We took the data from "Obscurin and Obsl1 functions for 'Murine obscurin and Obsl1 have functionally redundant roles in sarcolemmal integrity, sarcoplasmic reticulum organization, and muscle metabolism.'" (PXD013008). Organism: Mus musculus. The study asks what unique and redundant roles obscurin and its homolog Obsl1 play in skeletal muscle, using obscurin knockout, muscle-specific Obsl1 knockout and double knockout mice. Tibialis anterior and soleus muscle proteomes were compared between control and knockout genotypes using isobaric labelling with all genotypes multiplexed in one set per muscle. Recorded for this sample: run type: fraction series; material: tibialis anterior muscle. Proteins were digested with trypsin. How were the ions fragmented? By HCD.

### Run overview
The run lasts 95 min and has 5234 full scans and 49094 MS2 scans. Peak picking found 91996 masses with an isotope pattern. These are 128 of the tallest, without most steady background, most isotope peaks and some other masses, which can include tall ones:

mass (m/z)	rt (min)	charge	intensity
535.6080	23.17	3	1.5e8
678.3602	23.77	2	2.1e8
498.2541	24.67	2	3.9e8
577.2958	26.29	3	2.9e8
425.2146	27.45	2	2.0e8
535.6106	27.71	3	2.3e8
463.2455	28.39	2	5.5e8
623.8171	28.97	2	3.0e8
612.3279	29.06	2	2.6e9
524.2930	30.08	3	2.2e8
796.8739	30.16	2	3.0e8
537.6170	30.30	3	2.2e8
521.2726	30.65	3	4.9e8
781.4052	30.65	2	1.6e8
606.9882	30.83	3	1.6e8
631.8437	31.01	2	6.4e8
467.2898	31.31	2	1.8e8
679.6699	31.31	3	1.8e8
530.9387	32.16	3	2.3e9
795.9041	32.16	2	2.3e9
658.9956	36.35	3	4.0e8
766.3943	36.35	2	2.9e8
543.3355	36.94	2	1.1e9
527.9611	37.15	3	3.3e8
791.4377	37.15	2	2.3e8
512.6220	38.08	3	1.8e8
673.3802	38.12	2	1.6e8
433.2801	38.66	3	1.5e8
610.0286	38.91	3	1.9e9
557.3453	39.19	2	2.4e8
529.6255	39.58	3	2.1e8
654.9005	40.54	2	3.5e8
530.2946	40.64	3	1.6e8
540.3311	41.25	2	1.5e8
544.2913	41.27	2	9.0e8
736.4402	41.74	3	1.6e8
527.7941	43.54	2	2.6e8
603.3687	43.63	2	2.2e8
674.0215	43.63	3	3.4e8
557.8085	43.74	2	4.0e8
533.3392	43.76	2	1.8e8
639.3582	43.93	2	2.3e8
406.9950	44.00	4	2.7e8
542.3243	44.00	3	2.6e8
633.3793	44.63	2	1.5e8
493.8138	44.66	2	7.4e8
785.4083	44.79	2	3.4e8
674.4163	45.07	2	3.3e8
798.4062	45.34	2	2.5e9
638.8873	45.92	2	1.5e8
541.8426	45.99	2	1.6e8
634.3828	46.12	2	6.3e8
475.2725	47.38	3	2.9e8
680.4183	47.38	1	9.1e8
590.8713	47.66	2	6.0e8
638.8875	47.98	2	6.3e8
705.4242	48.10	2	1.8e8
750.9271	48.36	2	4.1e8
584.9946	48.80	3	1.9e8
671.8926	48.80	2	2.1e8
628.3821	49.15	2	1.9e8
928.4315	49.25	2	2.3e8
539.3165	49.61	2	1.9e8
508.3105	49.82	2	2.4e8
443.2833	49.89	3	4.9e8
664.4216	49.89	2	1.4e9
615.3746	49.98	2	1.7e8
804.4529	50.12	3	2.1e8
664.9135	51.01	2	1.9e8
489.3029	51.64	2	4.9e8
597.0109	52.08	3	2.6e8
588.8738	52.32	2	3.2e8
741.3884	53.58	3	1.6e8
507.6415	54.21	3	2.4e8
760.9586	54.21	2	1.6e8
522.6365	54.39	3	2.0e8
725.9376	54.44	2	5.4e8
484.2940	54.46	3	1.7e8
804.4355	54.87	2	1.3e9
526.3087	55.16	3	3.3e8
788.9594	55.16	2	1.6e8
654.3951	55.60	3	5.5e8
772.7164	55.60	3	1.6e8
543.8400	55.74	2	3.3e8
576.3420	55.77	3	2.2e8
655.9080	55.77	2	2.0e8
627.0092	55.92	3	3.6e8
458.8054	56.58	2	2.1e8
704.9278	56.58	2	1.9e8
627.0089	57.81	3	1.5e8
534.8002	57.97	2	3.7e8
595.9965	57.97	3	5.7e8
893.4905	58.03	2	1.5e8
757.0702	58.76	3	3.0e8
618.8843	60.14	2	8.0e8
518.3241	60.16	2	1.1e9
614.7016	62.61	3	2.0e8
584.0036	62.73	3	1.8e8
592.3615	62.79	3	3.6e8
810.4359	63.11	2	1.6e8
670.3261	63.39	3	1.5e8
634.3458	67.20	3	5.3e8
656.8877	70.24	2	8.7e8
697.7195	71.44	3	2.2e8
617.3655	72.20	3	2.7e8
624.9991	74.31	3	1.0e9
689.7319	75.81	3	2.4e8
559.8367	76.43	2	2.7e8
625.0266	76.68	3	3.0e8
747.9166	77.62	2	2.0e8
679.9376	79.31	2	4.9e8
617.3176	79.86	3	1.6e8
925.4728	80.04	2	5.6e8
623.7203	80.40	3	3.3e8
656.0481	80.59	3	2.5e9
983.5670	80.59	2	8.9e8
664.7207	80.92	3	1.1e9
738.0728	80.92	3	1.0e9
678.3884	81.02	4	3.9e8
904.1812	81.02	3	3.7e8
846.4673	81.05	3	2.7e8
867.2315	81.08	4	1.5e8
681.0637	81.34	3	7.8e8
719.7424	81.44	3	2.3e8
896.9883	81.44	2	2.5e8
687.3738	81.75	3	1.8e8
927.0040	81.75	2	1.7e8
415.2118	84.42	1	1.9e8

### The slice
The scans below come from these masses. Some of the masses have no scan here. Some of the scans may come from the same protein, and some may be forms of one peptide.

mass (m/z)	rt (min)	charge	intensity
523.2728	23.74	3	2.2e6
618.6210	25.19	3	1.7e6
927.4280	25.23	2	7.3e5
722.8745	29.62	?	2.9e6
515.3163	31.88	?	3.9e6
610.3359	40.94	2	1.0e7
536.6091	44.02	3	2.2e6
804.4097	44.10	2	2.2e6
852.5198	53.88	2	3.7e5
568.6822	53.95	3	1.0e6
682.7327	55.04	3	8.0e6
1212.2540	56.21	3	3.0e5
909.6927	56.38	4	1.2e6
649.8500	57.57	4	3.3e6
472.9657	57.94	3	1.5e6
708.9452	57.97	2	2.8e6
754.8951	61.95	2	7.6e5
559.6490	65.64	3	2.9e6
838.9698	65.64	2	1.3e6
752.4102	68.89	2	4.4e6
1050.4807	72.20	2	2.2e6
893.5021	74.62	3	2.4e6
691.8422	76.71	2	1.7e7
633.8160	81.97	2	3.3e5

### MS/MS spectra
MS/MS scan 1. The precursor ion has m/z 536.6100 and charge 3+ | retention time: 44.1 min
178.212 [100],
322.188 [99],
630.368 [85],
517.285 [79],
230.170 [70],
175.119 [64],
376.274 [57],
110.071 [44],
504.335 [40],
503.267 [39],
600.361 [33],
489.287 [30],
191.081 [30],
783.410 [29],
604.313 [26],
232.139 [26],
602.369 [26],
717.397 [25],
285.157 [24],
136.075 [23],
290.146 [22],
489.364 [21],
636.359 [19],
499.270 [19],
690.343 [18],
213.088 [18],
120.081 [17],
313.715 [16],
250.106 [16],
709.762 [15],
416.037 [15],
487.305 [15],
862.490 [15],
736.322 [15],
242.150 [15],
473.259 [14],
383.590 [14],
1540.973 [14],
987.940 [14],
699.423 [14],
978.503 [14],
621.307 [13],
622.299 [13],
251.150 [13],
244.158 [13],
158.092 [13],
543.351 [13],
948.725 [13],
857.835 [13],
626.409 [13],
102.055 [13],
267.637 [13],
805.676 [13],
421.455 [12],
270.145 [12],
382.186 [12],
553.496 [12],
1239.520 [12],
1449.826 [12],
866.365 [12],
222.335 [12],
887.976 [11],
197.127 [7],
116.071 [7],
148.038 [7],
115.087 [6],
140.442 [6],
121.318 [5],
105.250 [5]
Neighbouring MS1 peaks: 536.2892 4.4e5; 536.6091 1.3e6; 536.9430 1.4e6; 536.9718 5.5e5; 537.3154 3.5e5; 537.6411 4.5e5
Proposed peptides: {"[+229.1629]-EGTLIEDSPDFR": "99%"}
Annotated peaks: imm(E) at 102.055, imm(F) at 120.081, y(1)-NH3 at 158.092, y(1) at 175.119, intact tag at 230.170, y(4)++ at 267.637, y(2) at 322.188, a(3) at 489.287, b(3)-H2O at 499.270, b(3) at 517.285, a(4) at 602.369, y(5) at 621.307, b(4) at 630.368, y(6) at 736.322

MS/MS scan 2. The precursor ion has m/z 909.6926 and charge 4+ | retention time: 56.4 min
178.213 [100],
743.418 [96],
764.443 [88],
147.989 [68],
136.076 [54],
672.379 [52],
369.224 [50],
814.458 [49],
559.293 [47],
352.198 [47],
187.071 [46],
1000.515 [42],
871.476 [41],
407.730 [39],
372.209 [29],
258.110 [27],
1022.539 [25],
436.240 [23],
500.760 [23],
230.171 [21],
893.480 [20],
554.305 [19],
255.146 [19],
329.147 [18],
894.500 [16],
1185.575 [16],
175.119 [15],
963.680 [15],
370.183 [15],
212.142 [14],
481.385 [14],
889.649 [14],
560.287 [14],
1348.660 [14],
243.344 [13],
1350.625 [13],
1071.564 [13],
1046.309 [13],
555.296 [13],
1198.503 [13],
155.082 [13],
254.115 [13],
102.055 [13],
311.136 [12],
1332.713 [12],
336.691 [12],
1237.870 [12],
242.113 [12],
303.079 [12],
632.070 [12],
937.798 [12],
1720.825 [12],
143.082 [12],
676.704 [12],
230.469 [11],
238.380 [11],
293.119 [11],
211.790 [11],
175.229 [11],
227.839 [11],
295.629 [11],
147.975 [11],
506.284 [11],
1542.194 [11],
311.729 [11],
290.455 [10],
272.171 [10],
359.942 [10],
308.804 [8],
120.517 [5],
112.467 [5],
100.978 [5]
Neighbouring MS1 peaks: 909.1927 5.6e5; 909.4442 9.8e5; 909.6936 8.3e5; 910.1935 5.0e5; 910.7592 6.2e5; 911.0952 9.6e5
Proposed peptides: {"[+229.1629]-EAELAAGEAAAGDSTPGSSPSSLYYEEPLGQPPR at M+2": "90%"}
Annotated peaks: imm(E) at 102.055, imm(Y) at 136.076, int. AA at 143.082, int. PG at 155.082, y(1) at 175.119, int. GE at 187.071, intact tag at 230.171, int. PGS at 242.113, y(2)-NH3 at 255.146, int. AGE at 258.110, y(2) at 272.171, int. AAGE at 329.147, y(3)-NH3 at 352.198, y(3) at 369.224, y(5) at 554.305, b(3) at 559.293, b(4) at 672.379, b(5) at 743.418, y(7) at 764.443, b(6) at 814.458, b(7) at 871.476, y(8) at 893.480, b(8) at 1000.515, y(9) at 1022.539, b(9) at 1071.564, y(10) at 1185.575, y(11) at 1348.660

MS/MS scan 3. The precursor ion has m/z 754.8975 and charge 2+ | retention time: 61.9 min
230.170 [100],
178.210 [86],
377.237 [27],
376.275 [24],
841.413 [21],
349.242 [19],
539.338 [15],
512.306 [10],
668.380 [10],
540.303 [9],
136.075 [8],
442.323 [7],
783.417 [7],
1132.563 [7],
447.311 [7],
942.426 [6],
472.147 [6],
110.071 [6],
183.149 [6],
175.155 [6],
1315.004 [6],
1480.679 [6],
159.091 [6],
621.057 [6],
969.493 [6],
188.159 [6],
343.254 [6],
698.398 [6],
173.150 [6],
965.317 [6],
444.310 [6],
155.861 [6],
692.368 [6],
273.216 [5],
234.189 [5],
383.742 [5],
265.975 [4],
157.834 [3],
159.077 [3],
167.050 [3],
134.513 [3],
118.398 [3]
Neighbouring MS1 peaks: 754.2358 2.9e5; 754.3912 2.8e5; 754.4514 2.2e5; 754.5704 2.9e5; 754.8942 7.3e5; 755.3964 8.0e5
Proposed peptides: {"[+229.1629]-FYWDEYK[+229.1629]": "99%"}
Annotated peaks: imm(Y) at 136.075, imm(W) at 159.091, intact tag at 230.170, a(1) at 349.242, y(1) at 376.275, b(1) at 377.237, a(2) at 512.306, y(2) at 539.338, b(2) at 540.303, y(3) at 668.380, a(3) at 698.398, y(4) at 783.417, b(4) at 841.413, y(5) at 969.493, y(6) at 1132.563

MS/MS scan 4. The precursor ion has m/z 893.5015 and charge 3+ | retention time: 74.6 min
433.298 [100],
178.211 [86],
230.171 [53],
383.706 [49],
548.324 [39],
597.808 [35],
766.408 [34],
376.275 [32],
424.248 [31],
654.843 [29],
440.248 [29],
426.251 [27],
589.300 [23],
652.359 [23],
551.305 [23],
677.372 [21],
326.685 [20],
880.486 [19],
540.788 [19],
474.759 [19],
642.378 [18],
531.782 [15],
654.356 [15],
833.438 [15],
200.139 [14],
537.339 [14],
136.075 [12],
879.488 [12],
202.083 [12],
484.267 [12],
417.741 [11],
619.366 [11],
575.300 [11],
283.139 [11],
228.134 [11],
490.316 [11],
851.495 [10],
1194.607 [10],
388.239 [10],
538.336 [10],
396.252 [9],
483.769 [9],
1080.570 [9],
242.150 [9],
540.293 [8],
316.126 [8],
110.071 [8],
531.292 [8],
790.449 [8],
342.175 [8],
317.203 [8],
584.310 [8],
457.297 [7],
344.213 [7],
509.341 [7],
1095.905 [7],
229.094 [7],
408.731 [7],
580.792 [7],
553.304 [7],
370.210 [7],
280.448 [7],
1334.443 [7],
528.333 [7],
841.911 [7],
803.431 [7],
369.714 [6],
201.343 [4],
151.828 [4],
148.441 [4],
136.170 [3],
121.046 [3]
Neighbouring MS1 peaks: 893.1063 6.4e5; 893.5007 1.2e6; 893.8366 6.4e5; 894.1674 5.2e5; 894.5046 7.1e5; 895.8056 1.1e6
Proposed peptides: {"[+229.1629]-GHLDNISNNLLIGAINIENGK[+229.1629] at M+1": "80%"}
Annotated peaks: imm(H) at 110.071, int. NI-CO at 200.139, int. SN at 202.083, int. NI at 228.134, int. NN at 229.094, intact tag at 230.171, int. IGA at 242.150, int. SNN at 316.126, b(4)++ at 326.685, int. NNL at 342.175, y(1) at 376.275, b(5)++ at 383.706, a(2) at 396.252, b(2) at 424.248, y(2) at 433.298, b(6)++ at 440.248, b(7)-H2O++ at 474.759, b(7)++ at 483.769, b(7)++ M+1 at 484.267, a(3) at 509.341, b(8)-H2O++ at 531.782, b(3) at 537.339, b(8)++ at 540.788, b(9)-NH3++ at 589.300, b(9)++ at 597.808, b(4) at 652.359, b(10)++ at 654.356, b(5) at 766.408, a(6) at 851.495, b(6) at 879.488, b(6) M+1 at 880.486, b(8) at 1080.570, b(9) at 1194.607

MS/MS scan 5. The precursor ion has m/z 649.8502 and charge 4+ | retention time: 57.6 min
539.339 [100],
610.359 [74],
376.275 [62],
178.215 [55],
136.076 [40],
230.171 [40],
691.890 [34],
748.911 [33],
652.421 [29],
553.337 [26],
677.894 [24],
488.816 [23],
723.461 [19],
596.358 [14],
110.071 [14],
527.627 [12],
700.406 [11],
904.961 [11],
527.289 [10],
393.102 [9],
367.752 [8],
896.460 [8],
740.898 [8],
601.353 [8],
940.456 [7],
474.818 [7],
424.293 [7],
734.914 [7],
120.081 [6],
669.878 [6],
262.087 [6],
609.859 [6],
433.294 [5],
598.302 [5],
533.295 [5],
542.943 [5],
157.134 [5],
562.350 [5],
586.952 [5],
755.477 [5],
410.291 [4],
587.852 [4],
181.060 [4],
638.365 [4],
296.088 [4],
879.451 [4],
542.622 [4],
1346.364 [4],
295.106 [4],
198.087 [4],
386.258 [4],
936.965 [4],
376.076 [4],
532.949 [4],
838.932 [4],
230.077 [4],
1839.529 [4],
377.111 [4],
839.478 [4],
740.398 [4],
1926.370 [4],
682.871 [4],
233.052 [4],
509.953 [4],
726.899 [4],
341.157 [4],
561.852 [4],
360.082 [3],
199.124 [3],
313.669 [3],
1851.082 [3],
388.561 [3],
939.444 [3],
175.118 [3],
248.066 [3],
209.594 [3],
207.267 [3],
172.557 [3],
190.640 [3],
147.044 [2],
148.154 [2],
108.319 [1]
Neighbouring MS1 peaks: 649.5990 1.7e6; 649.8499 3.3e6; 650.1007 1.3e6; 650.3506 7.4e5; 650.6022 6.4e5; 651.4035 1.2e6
Proposed peptides: {"[+229.1629]-FK[+229.1629]LEENYNM[+15.9949]NDALYK[+229.1629] at M+1": "99%"}
Annotated peaks: imm(F) at 120.081, imm(Y) at 136.076, int. ND at 230.077, intact tag at 230.171, int. NM[+15.9949] at 262.087, b(2)++ at 367.752, y(1) at 376.275, int. M[+15.9949]ND at 377.111, b(3)++ at 424.293, b(4)++ at 488.816, y(2) at 539.339, b(5)++ at 553.337, y(8)-H2O++ at 598.302, b(6)-H2O++ at 601.353, b(6)++ at 610.359, y(3) at 652.421, b(7)++ at 691.890, y(4) at 723.461, b(8)++ at 748.911, b(10)++ at 879.451, b(11)++ at 936.965

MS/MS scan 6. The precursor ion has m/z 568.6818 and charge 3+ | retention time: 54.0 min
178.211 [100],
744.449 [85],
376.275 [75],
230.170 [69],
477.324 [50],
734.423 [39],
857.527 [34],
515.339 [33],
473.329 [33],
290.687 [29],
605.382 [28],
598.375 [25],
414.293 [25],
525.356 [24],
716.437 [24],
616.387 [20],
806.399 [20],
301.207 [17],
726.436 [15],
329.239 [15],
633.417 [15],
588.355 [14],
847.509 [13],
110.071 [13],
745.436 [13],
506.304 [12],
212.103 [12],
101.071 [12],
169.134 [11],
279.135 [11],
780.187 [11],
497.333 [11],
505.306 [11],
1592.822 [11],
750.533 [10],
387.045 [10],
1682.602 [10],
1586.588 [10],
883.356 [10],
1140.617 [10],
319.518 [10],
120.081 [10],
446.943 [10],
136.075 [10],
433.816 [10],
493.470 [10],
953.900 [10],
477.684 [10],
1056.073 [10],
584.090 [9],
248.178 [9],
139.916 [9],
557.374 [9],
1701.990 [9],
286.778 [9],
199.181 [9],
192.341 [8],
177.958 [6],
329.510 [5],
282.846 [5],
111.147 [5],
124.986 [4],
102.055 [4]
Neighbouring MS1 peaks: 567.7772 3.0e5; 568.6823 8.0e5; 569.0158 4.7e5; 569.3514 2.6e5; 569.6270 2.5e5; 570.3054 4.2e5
Proposed peptides: {"[+229.1629]-ALTTQLIEQTK[+229.1629]": "99%"}
Annotated peaks: imm(Q) at 101.071, imm(E) at 102.055, intact tag at 230.170, b(1) at 301.207, y(1) at 376.275, b(2) at 414.293, y(2) at 477.324, b(3)-H2O at 497.333, b(3) at 515.339, y(3)-NH3 at 588.355, b(4)-H2O at 598.375, y(3) at 605.382, b(4) at 616.387, b(5)-H2O at 726.436, y(4) at 734.423, b(5) at 744.449, y(5) at 847.509, b(6) at 857.527

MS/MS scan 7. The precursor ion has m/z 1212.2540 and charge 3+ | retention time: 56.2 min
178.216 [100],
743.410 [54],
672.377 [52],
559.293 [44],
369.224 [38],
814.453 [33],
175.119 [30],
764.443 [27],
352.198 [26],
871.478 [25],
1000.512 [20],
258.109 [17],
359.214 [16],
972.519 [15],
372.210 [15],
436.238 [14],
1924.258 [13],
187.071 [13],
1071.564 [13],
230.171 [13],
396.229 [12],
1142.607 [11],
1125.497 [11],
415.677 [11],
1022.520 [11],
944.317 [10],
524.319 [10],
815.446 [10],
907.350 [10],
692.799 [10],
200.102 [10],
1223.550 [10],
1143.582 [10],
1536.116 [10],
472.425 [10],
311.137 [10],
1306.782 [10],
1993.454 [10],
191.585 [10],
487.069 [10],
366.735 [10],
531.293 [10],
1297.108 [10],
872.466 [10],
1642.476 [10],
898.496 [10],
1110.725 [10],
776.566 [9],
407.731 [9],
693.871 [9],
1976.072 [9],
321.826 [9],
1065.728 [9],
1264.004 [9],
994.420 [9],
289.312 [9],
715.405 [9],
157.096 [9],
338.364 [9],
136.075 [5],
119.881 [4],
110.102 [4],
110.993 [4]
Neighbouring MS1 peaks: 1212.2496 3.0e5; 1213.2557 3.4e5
Proposed peptides: {"[+229.1629]-EAELAAGEAAAGDSTPGSSPSSLYYEEPLGQPPR at M+1": "90%"}
Annotated peaks: imm(Y) at 136.075, y(1) at 175.119, int. GE at 187.071, int. AAG at 200.102, intact tag at 230.171, int. AGE at 258.109, y(3)-NH3 at 352.198, b(1) at 359.214, y(3) at 369.224, a(3) at 531.293, b(3) at 559.293, b(4) at 672.377, b(5) at 743.410, y(7) at 764.443, b(6) at 814.453, b(7) at 871.478, a(8) at 972.519, b(8) at 1000.512, y(9) at 1022.520, b(9) at 1071.564

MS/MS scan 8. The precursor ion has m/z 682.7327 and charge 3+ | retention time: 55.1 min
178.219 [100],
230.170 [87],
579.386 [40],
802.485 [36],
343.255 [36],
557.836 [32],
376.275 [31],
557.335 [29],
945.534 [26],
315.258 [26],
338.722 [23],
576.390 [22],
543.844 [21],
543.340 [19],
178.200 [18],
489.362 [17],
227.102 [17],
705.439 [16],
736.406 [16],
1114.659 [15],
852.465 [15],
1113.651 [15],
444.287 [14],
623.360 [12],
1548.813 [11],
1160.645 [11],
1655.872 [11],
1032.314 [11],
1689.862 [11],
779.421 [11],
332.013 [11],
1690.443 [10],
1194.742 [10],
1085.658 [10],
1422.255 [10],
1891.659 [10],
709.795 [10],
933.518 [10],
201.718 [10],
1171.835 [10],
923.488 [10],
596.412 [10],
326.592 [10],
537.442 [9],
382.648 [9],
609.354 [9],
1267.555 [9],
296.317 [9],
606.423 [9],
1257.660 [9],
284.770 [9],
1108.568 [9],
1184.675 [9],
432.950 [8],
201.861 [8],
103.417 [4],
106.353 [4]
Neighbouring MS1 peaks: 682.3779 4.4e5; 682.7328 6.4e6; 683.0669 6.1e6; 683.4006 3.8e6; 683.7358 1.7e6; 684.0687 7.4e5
Proposed peptides: {"[+229.1629]-LPRPPPPEMPESLK[+229.1629]": "99%"}
Annotated peaks: intact tag at 230.170, a(1) at 315.258, b(4)-NH3++ at 338.722, b(1) at 343.255, y(1) at 376.275, b(6)++ at 444.287, y(2) at 489.362, b(8)++ at 557.335, b(8)++ M+1 at 557.836, y(3) at 576.390, b(3)-NH3 at 579.386, b(3) at 596.412, y(4) at 705.439, b(12)++ at 779.421, y(5) at 802.485, y(13)++ at 852.465, y(6) at 933.518, b(8) at 1113.651, b(8) M+1 at 1114.659

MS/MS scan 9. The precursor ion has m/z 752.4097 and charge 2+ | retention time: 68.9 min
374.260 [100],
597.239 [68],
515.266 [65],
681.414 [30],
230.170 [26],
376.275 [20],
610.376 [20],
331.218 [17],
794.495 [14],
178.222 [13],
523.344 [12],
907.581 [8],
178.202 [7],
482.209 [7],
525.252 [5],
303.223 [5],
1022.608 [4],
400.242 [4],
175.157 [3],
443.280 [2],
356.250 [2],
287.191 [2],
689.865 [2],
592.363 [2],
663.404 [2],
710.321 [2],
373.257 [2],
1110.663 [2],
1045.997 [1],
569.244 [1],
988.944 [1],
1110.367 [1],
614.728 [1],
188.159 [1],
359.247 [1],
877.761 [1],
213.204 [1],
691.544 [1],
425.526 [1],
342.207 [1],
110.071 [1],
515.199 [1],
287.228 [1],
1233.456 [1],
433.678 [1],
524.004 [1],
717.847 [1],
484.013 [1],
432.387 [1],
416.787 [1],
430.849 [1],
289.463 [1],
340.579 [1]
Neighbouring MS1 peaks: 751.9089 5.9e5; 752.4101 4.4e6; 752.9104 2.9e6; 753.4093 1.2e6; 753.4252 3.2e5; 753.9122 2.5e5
Proposed peptides: {"[+229.1629]-TC[+47.9847]DLLASFK[+229.1629]": "90%"}
Annotated peaks: intact tag at 230.170, a(1) at 303.223, b(1) at 331.218, y(1)-NH3 at 359.247, y(1) at 376.275, b(2) at 482.209, y(2) at 523.344, a(3) at 569.244, y(3)-H2O at 592.363, b(3) at 597.239, y(3) at 610.376, y(4)-H2O at 663.404, y(4) at 681.414, b(4) at 710.321, y(5) at 794.495, y(6) at 907.581, y(7) at 1022.608

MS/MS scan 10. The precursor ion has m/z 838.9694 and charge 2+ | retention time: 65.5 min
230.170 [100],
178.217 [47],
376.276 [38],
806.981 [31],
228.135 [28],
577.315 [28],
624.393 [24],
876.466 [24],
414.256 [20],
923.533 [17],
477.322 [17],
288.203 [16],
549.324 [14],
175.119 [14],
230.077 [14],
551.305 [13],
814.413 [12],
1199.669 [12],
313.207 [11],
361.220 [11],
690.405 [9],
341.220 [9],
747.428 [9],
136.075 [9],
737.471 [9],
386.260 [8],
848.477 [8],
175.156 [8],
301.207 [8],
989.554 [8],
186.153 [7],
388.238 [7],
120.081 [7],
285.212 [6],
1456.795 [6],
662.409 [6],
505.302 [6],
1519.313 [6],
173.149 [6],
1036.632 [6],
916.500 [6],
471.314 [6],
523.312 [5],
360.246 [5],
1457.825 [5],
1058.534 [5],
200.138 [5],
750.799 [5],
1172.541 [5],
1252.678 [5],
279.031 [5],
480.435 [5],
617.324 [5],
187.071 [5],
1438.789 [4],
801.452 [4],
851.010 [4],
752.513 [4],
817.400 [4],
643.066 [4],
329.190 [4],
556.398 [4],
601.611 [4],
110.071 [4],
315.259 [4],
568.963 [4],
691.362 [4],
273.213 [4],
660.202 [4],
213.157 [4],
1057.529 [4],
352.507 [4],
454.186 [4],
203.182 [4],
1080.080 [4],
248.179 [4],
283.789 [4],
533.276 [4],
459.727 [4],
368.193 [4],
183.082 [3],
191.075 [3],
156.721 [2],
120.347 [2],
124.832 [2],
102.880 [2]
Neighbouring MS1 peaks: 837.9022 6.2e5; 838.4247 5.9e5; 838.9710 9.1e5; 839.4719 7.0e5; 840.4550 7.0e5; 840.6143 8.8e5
Proposed peptides: {"[+229.1629]-M[+15.9949]TYIGEIFTK[+229.1629]": "99%"}
Annotated peaks: imm(F) at 120.081, imm(Y) at 136.075, intact tag at 230.170, y(1) at 376.276, b(2)-CH4SO at 414.256, y(2) at 477.322, b(3)-CH4SO at 577.315, y(3) at 624.393, y(4) at 737.471, b(6)-CH4SO at 876.466, y(6) at 923.533, y(7) at 1036.632, y(8) at 1199.669

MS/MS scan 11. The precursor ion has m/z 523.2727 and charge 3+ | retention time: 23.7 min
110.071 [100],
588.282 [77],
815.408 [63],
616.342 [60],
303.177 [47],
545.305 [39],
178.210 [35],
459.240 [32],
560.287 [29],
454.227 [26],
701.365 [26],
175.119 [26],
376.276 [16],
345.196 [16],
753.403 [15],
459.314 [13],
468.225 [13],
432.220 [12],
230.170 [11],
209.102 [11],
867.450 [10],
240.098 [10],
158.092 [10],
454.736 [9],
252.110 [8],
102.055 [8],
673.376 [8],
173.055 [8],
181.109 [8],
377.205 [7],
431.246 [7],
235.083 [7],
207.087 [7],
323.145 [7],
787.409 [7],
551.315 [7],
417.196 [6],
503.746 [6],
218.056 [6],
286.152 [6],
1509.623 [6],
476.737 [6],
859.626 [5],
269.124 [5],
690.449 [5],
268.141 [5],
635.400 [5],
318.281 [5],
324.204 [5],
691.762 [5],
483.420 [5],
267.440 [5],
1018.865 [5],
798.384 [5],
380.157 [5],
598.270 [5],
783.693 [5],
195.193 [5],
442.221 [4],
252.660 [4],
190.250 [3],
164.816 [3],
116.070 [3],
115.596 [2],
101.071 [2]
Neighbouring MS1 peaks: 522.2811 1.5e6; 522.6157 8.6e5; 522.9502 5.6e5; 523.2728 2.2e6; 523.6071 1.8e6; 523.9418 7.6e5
Proposed peptides: {"[+229.1629]-DNELNHAIEQR": "99%"}
Annotated peaks: imm(Q) at 101.071, imm(E) at 102.055, imm(H) at 110.071, y(1)-NH3 at 158.092, y(1) at 175.119, int. HA-CO at 181.109, int. HA at 209.102, intact tag at 230.170, int. NH at 252.110, y(2)-NH3 at 286.152, y(2) at 303.177, int. NHA at 323.145, b(1) at 345.196, y(6)++ at 377.205, a(2) at 431.246, y(3) at 432.220, b(2) at 459.240, b(6)-NH3++ at 468.225, b(6)++ at 476.737, b(7)-NH3++ at 503.746, y(4) at 545.305, a(3) at 560.287, b(3) at 588.282, y(5) at 616.342, a(4) at 673.376, b(4) at 701.365, y(6) at 753.403, a(5) at 787.409, b(5)-NH3 at 798.384, b(5) at 815.408, y(7) at 867.450

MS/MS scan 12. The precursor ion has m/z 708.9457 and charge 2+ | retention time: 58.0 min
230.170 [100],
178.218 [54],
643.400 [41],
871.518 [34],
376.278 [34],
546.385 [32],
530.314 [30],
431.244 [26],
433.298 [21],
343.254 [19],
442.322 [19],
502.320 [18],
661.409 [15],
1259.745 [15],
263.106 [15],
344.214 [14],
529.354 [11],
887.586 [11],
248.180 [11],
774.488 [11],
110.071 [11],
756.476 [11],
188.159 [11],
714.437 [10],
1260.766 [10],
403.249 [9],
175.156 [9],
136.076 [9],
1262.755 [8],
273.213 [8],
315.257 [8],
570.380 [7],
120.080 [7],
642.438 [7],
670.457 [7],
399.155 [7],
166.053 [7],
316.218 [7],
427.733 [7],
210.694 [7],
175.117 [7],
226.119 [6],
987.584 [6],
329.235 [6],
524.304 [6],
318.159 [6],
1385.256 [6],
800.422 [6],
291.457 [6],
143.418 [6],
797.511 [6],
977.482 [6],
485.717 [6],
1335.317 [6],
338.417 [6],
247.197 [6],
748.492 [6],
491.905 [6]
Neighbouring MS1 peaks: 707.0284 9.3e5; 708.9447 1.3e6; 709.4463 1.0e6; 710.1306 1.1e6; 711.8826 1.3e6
Proposed peptides: {"[+229.1629]-NSVILDLGK[+229.1629]": "99%"}
Annotated peaks: intact tag at 230.170, a(1) at 316.218, b(1) at 344.214, y(1) at 376.278, a(2) at 403.249, b(2) at 431.244, y(2) at 433.298, a(3) at 502.320, y(3)-NH3 at 529.354, b(3) at 530.314, y(3) at 546.385, b(4) at 643.400, y(4) at 661.409, b(5) at 756.476, y(5) at 774.488, b(6) at 871.518, y(6) at 887.586

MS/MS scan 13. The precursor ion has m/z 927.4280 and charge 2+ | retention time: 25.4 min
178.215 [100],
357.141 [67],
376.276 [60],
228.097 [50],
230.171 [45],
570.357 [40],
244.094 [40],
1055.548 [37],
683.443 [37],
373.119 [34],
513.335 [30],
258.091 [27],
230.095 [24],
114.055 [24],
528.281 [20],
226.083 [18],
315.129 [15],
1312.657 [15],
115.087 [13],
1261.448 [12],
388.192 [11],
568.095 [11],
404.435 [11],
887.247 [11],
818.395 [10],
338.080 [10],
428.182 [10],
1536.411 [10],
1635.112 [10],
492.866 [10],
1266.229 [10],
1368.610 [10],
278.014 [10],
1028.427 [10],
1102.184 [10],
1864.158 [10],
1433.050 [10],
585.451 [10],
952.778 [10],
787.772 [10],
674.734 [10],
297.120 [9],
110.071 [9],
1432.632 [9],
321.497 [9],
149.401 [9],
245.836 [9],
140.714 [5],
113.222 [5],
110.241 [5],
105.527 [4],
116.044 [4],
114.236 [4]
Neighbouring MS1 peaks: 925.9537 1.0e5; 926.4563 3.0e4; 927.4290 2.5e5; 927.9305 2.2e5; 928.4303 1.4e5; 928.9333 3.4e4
Proposed peptides: {"[+42.0106]-ANEANPC[+57.0215]PC[+57.0215]DIGHK[+229.1629]": "99%"}
Annotated peaks: imm(H) at 110.071, b(1) at 114.055, b(2) at 228.097, intact tag at 230.171, int. NEA-H2O at 297.120, int. NEA at 315.129, b(3) at 357.141, int. PC[+57.0215]D at 373.119, y(1) at 376.276, b(4) at 428.182, y(2) at 513.335, y(7)++ at 528.281, y(3) at 570.357, y(4) at 683.443, y(7) at 1055.548, y(9) at 1312.657

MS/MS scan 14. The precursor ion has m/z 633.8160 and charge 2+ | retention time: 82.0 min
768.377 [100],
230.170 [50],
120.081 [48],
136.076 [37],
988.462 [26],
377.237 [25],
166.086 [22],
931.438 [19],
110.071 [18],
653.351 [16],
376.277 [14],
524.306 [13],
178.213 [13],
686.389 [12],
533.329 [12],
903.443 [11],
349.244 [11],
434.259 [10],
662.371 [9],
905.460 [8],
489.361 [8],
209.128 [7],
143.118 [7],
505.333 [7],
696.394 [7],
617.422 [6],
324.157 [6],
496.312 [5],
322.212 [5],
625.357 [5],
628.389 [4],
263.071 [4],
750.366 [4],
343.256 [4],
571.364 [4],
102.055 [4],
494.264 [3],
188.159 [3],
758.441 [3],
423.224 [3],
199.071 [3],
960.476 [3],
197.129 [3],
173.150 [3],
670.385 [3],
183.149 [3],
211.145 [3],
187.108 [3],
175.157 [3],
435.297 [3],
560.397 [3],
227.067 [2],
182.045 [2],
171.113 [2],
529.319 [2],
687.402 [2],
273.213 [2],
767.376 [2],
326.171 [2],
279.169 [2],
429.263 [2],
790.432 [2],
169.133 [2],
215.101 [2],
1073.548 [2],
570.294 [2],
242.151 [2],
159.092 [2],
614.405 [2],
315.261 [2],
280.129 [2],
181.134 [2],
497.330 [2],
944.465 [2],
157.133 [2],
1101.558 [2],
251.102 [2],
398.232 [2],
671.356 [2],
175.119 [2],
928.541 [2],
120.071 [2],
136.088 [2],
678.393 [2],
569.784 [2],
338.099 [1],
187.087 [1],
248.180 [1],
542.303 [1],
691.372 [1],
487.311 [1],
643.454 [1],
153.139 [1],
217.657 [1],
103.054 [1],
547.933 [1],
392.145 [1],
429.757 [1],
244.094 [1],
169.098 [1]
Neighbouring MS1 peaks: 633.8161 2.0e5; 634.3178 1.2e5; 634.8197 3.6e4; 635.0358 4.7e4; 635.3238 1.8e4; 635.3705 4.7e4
Proposed peptides: {"[+229.1629]-FFEDYGLF": "99%"}
Annotated peaks: imm(E) at 102.055, imm(F) at 120.081, imm(Y) at 136.076, int. GL-CO at 143.118, y(1) at 166.086, int. GL at 171.113, intact tag at 230.170, y(2) at 279.169, a(1) at 349.244, b(1) at 377.237, int. FED at 392.145, a(2) at 496.312, b(2) at 524.306, a(3) at 625.357, b(3) at 653.351, b(4)-H2O at 750.366, b(4) at 768.377, a(5) at 903.443, b(5) at 931.438, b(6) at 988.462, a(7) at 1073.548, b(7) at 1101.558

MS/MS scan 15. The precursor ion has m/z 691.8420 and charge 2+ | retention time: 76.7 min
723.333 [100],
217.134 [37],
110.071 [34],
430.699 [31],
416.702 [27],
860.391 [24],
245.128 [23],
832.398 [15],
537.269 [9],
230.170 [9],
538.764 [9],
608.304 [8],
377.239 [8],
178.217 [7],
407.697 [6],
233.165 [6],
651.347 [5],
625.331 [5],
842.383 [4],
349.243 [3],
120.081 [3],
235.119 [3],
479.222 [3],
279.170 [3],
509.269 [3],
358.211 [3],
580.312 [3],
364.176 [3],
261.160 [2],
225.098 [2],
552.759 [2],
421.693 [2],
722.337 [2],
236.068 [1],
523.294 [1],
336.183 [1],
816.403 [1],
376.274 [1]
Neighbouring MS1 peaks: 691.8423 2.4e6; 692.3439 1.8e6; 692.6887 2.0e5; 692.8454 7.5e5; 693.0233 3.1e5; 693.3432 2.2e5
Proposed peptides: {"[+229.1629]-FC[+57.0215]ADHPFLF": "85%", "[+229.1629]-FC[+57.0215]ADHPFIF": "15%"}
The I/L forms fit the peaks equally well.
Annotated peaks under the best match: imm(H) at 110.071, imm(F) at 120.081, int. PF-CO at 217.134, intact tag at 230.170, int. HP at 235.119, int. PF at 245.128, y(2)-H2O at 261.160, y(2) at 279.170, a(1) at 349.243, int. PFL at 358.211, b(1) at 377.239, b(5)-H2O++ at 421.693, b(5)++ at 430.699, b(6)++ at 479.222, a(2) at 509.269, y(4) at 523.294, b(2) at 537.269, b(7)++ at 552.759, a(3) at 580.312, b(3) at 608.304, b(4) at 723.333, a(5) at 832.398, b(5)-H2O at 842.383, b(5) at 860.391

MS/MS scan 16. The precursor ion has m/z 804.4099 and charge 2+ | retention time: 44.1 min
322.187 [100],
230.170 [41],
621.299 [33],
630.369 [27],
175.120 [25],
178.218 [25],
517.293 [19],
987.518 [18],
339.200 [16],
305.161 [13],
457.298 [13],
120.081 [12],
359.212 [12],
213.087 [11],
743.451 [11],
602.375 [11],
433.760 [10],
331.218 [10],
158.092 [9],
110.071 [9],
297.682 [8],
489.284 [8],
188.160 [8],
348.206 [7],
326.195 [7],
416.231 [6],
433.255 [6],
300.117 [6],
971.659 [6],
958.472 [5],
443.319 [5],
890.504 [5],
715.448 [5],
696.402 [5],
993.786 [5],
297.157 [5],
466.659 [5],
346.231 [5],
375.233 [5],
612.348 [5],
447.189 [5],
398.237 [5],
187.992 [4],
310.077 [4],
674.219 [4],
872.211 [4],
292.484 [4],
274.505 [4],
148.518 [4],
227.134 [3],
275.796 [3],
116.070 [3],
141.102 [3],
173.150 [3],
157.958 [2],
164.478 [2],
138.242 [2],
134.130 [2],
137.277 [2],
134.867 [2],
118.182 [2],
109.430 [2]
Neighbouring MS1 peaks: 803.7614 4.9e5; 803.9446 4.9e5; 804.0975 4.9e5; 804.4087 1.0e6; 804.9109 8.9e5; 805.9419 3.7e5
The same neutral mass as scan 1, in a different charge state and at about the same time. Recurring here: that scan's b(4), y(1), y(2) and y(5).
Proposed peptides: {"[+229.1629]-EGTLIEDSPDFR": "99%"}
Annotated peaks: imm(F) at 120.081, y(1)-NH3 at 158.092, y(1) at 175.120, int. PD at 213.087, intact tag at 230.170, int. DSP at 300.117, y(2)-NH3 at 305.161, y(2) at 322.187, a(1) at 331.218, b(1) at 359.212, b(2) at 416.231, int. SPDF at 447.189, a(3) at 489.284, a(4) at 602.375, b(4)-H2O at 612.348, y(5) at 621.299, b(4) at 630.369, b(5) at 743.451, b(7) at 987.518

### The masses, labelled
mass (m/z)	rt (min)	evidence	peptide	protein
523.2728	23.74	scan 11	[+229.1629]-DNELNHAIEQR	Mypn
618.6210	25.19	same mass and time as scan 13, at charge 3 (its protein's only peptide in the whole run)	[+42.0106]-ANEANPC[+57.0215]PC[+57.0215]DIGHK[+229.1629]	Cmbl (rests on one peptide)
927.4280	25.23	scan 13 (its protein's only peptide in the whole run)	[+42.0106]-ANEANPC[+57.0215]PC[+57.0215]DIGHK[+229.1629]	Cmbl (rests on one peptide)
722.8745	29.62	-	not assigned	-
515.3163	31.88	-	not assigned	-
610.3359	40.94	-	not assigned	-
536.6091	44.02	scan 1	[+229.1629]-EGTLIEDSPDFR	Mypn
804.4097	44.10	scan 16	[+229.1629]-EGTLIEDSPDFR	Mypn
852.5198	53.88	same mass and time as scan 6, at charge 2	[+229.1629]-ALTTQLIEQTK[+229.1629]	Thop1
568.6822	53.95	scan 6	[+229.1629]-ALTTQLIEQTK[+229.1629]	Thop1
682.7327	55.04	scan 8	[+229.1629]-LPRPPPPEMPESLK[+229.1629]	Slc25a3
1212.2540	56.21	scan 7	[+229.1629]-EAELAAGEAAAGDSTPGSSPSSLYYEEPLGQPPR at M+1	Mypn
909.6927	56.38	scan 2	[+229.1629]-EAELAAGEAAAGDSTPGSSPSSLYYEEPLGQPPR at M+2	Mypn
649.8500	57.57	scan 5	[+229.1629]-FK[+229.1629]LEENYNM[+15.9949]NDALYK[+229.1629] at M+1	Serpinb6
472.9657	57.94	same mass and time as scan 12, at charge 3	[+229.1629]-NSVILDLGK[+229.1629]	Mypn
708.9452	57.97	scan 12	[+229.1629]-NSVILDLGK[+229.1629]	Mypn
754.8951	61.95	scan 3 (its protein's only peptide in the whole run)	[+229.1629]-FYWDEYK[+229.1629]	Rnf123 (rests on one peptide)
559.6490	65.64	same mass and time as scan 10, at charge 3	[+229.1629]-M[+15.9949]TYIGEIFTK[+229.1629]	Serpinb6
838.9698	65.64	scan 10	[+229.1629]-M[+15.9949]TYIGEIFTK[+229.1629]	Serpinb6
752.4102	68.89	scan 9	[+229.1629]-TC[+47.9847]DLLASFK[+229.1629]	Serpinb6
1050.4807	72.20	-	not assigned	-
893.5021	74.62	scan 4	[+229.1629]-GHLDNISNNLLIGAINIENGK[+229.1629] at M+1 (uncertain)	Aco2, if the peptide is right
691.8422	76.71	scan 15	[+229.1629]-FC[+57.0215]ADHPFLF	Serpinb6 (or a close relative)
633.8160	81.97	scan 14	[+229.1629]-FFEDYGLF	Trap1

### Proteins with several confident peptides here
- Scans 1, 2, 7, 11, 12 and 16: 4 peptides of Myopalladin (Mypn, Q5DTJ9). These scans cover residues 219-229, 235-268, 468-479 and 877-885 of its 1315 residues.
- Scans 5, 9, 10 and 15: 4 peptides of Serpin B6 (Serpinb6, Q60854). These scans cover residues 101-109, 210-219, 276-290 and 351-359 of its 378 residues. 1 of the peptides could also come from a close relative.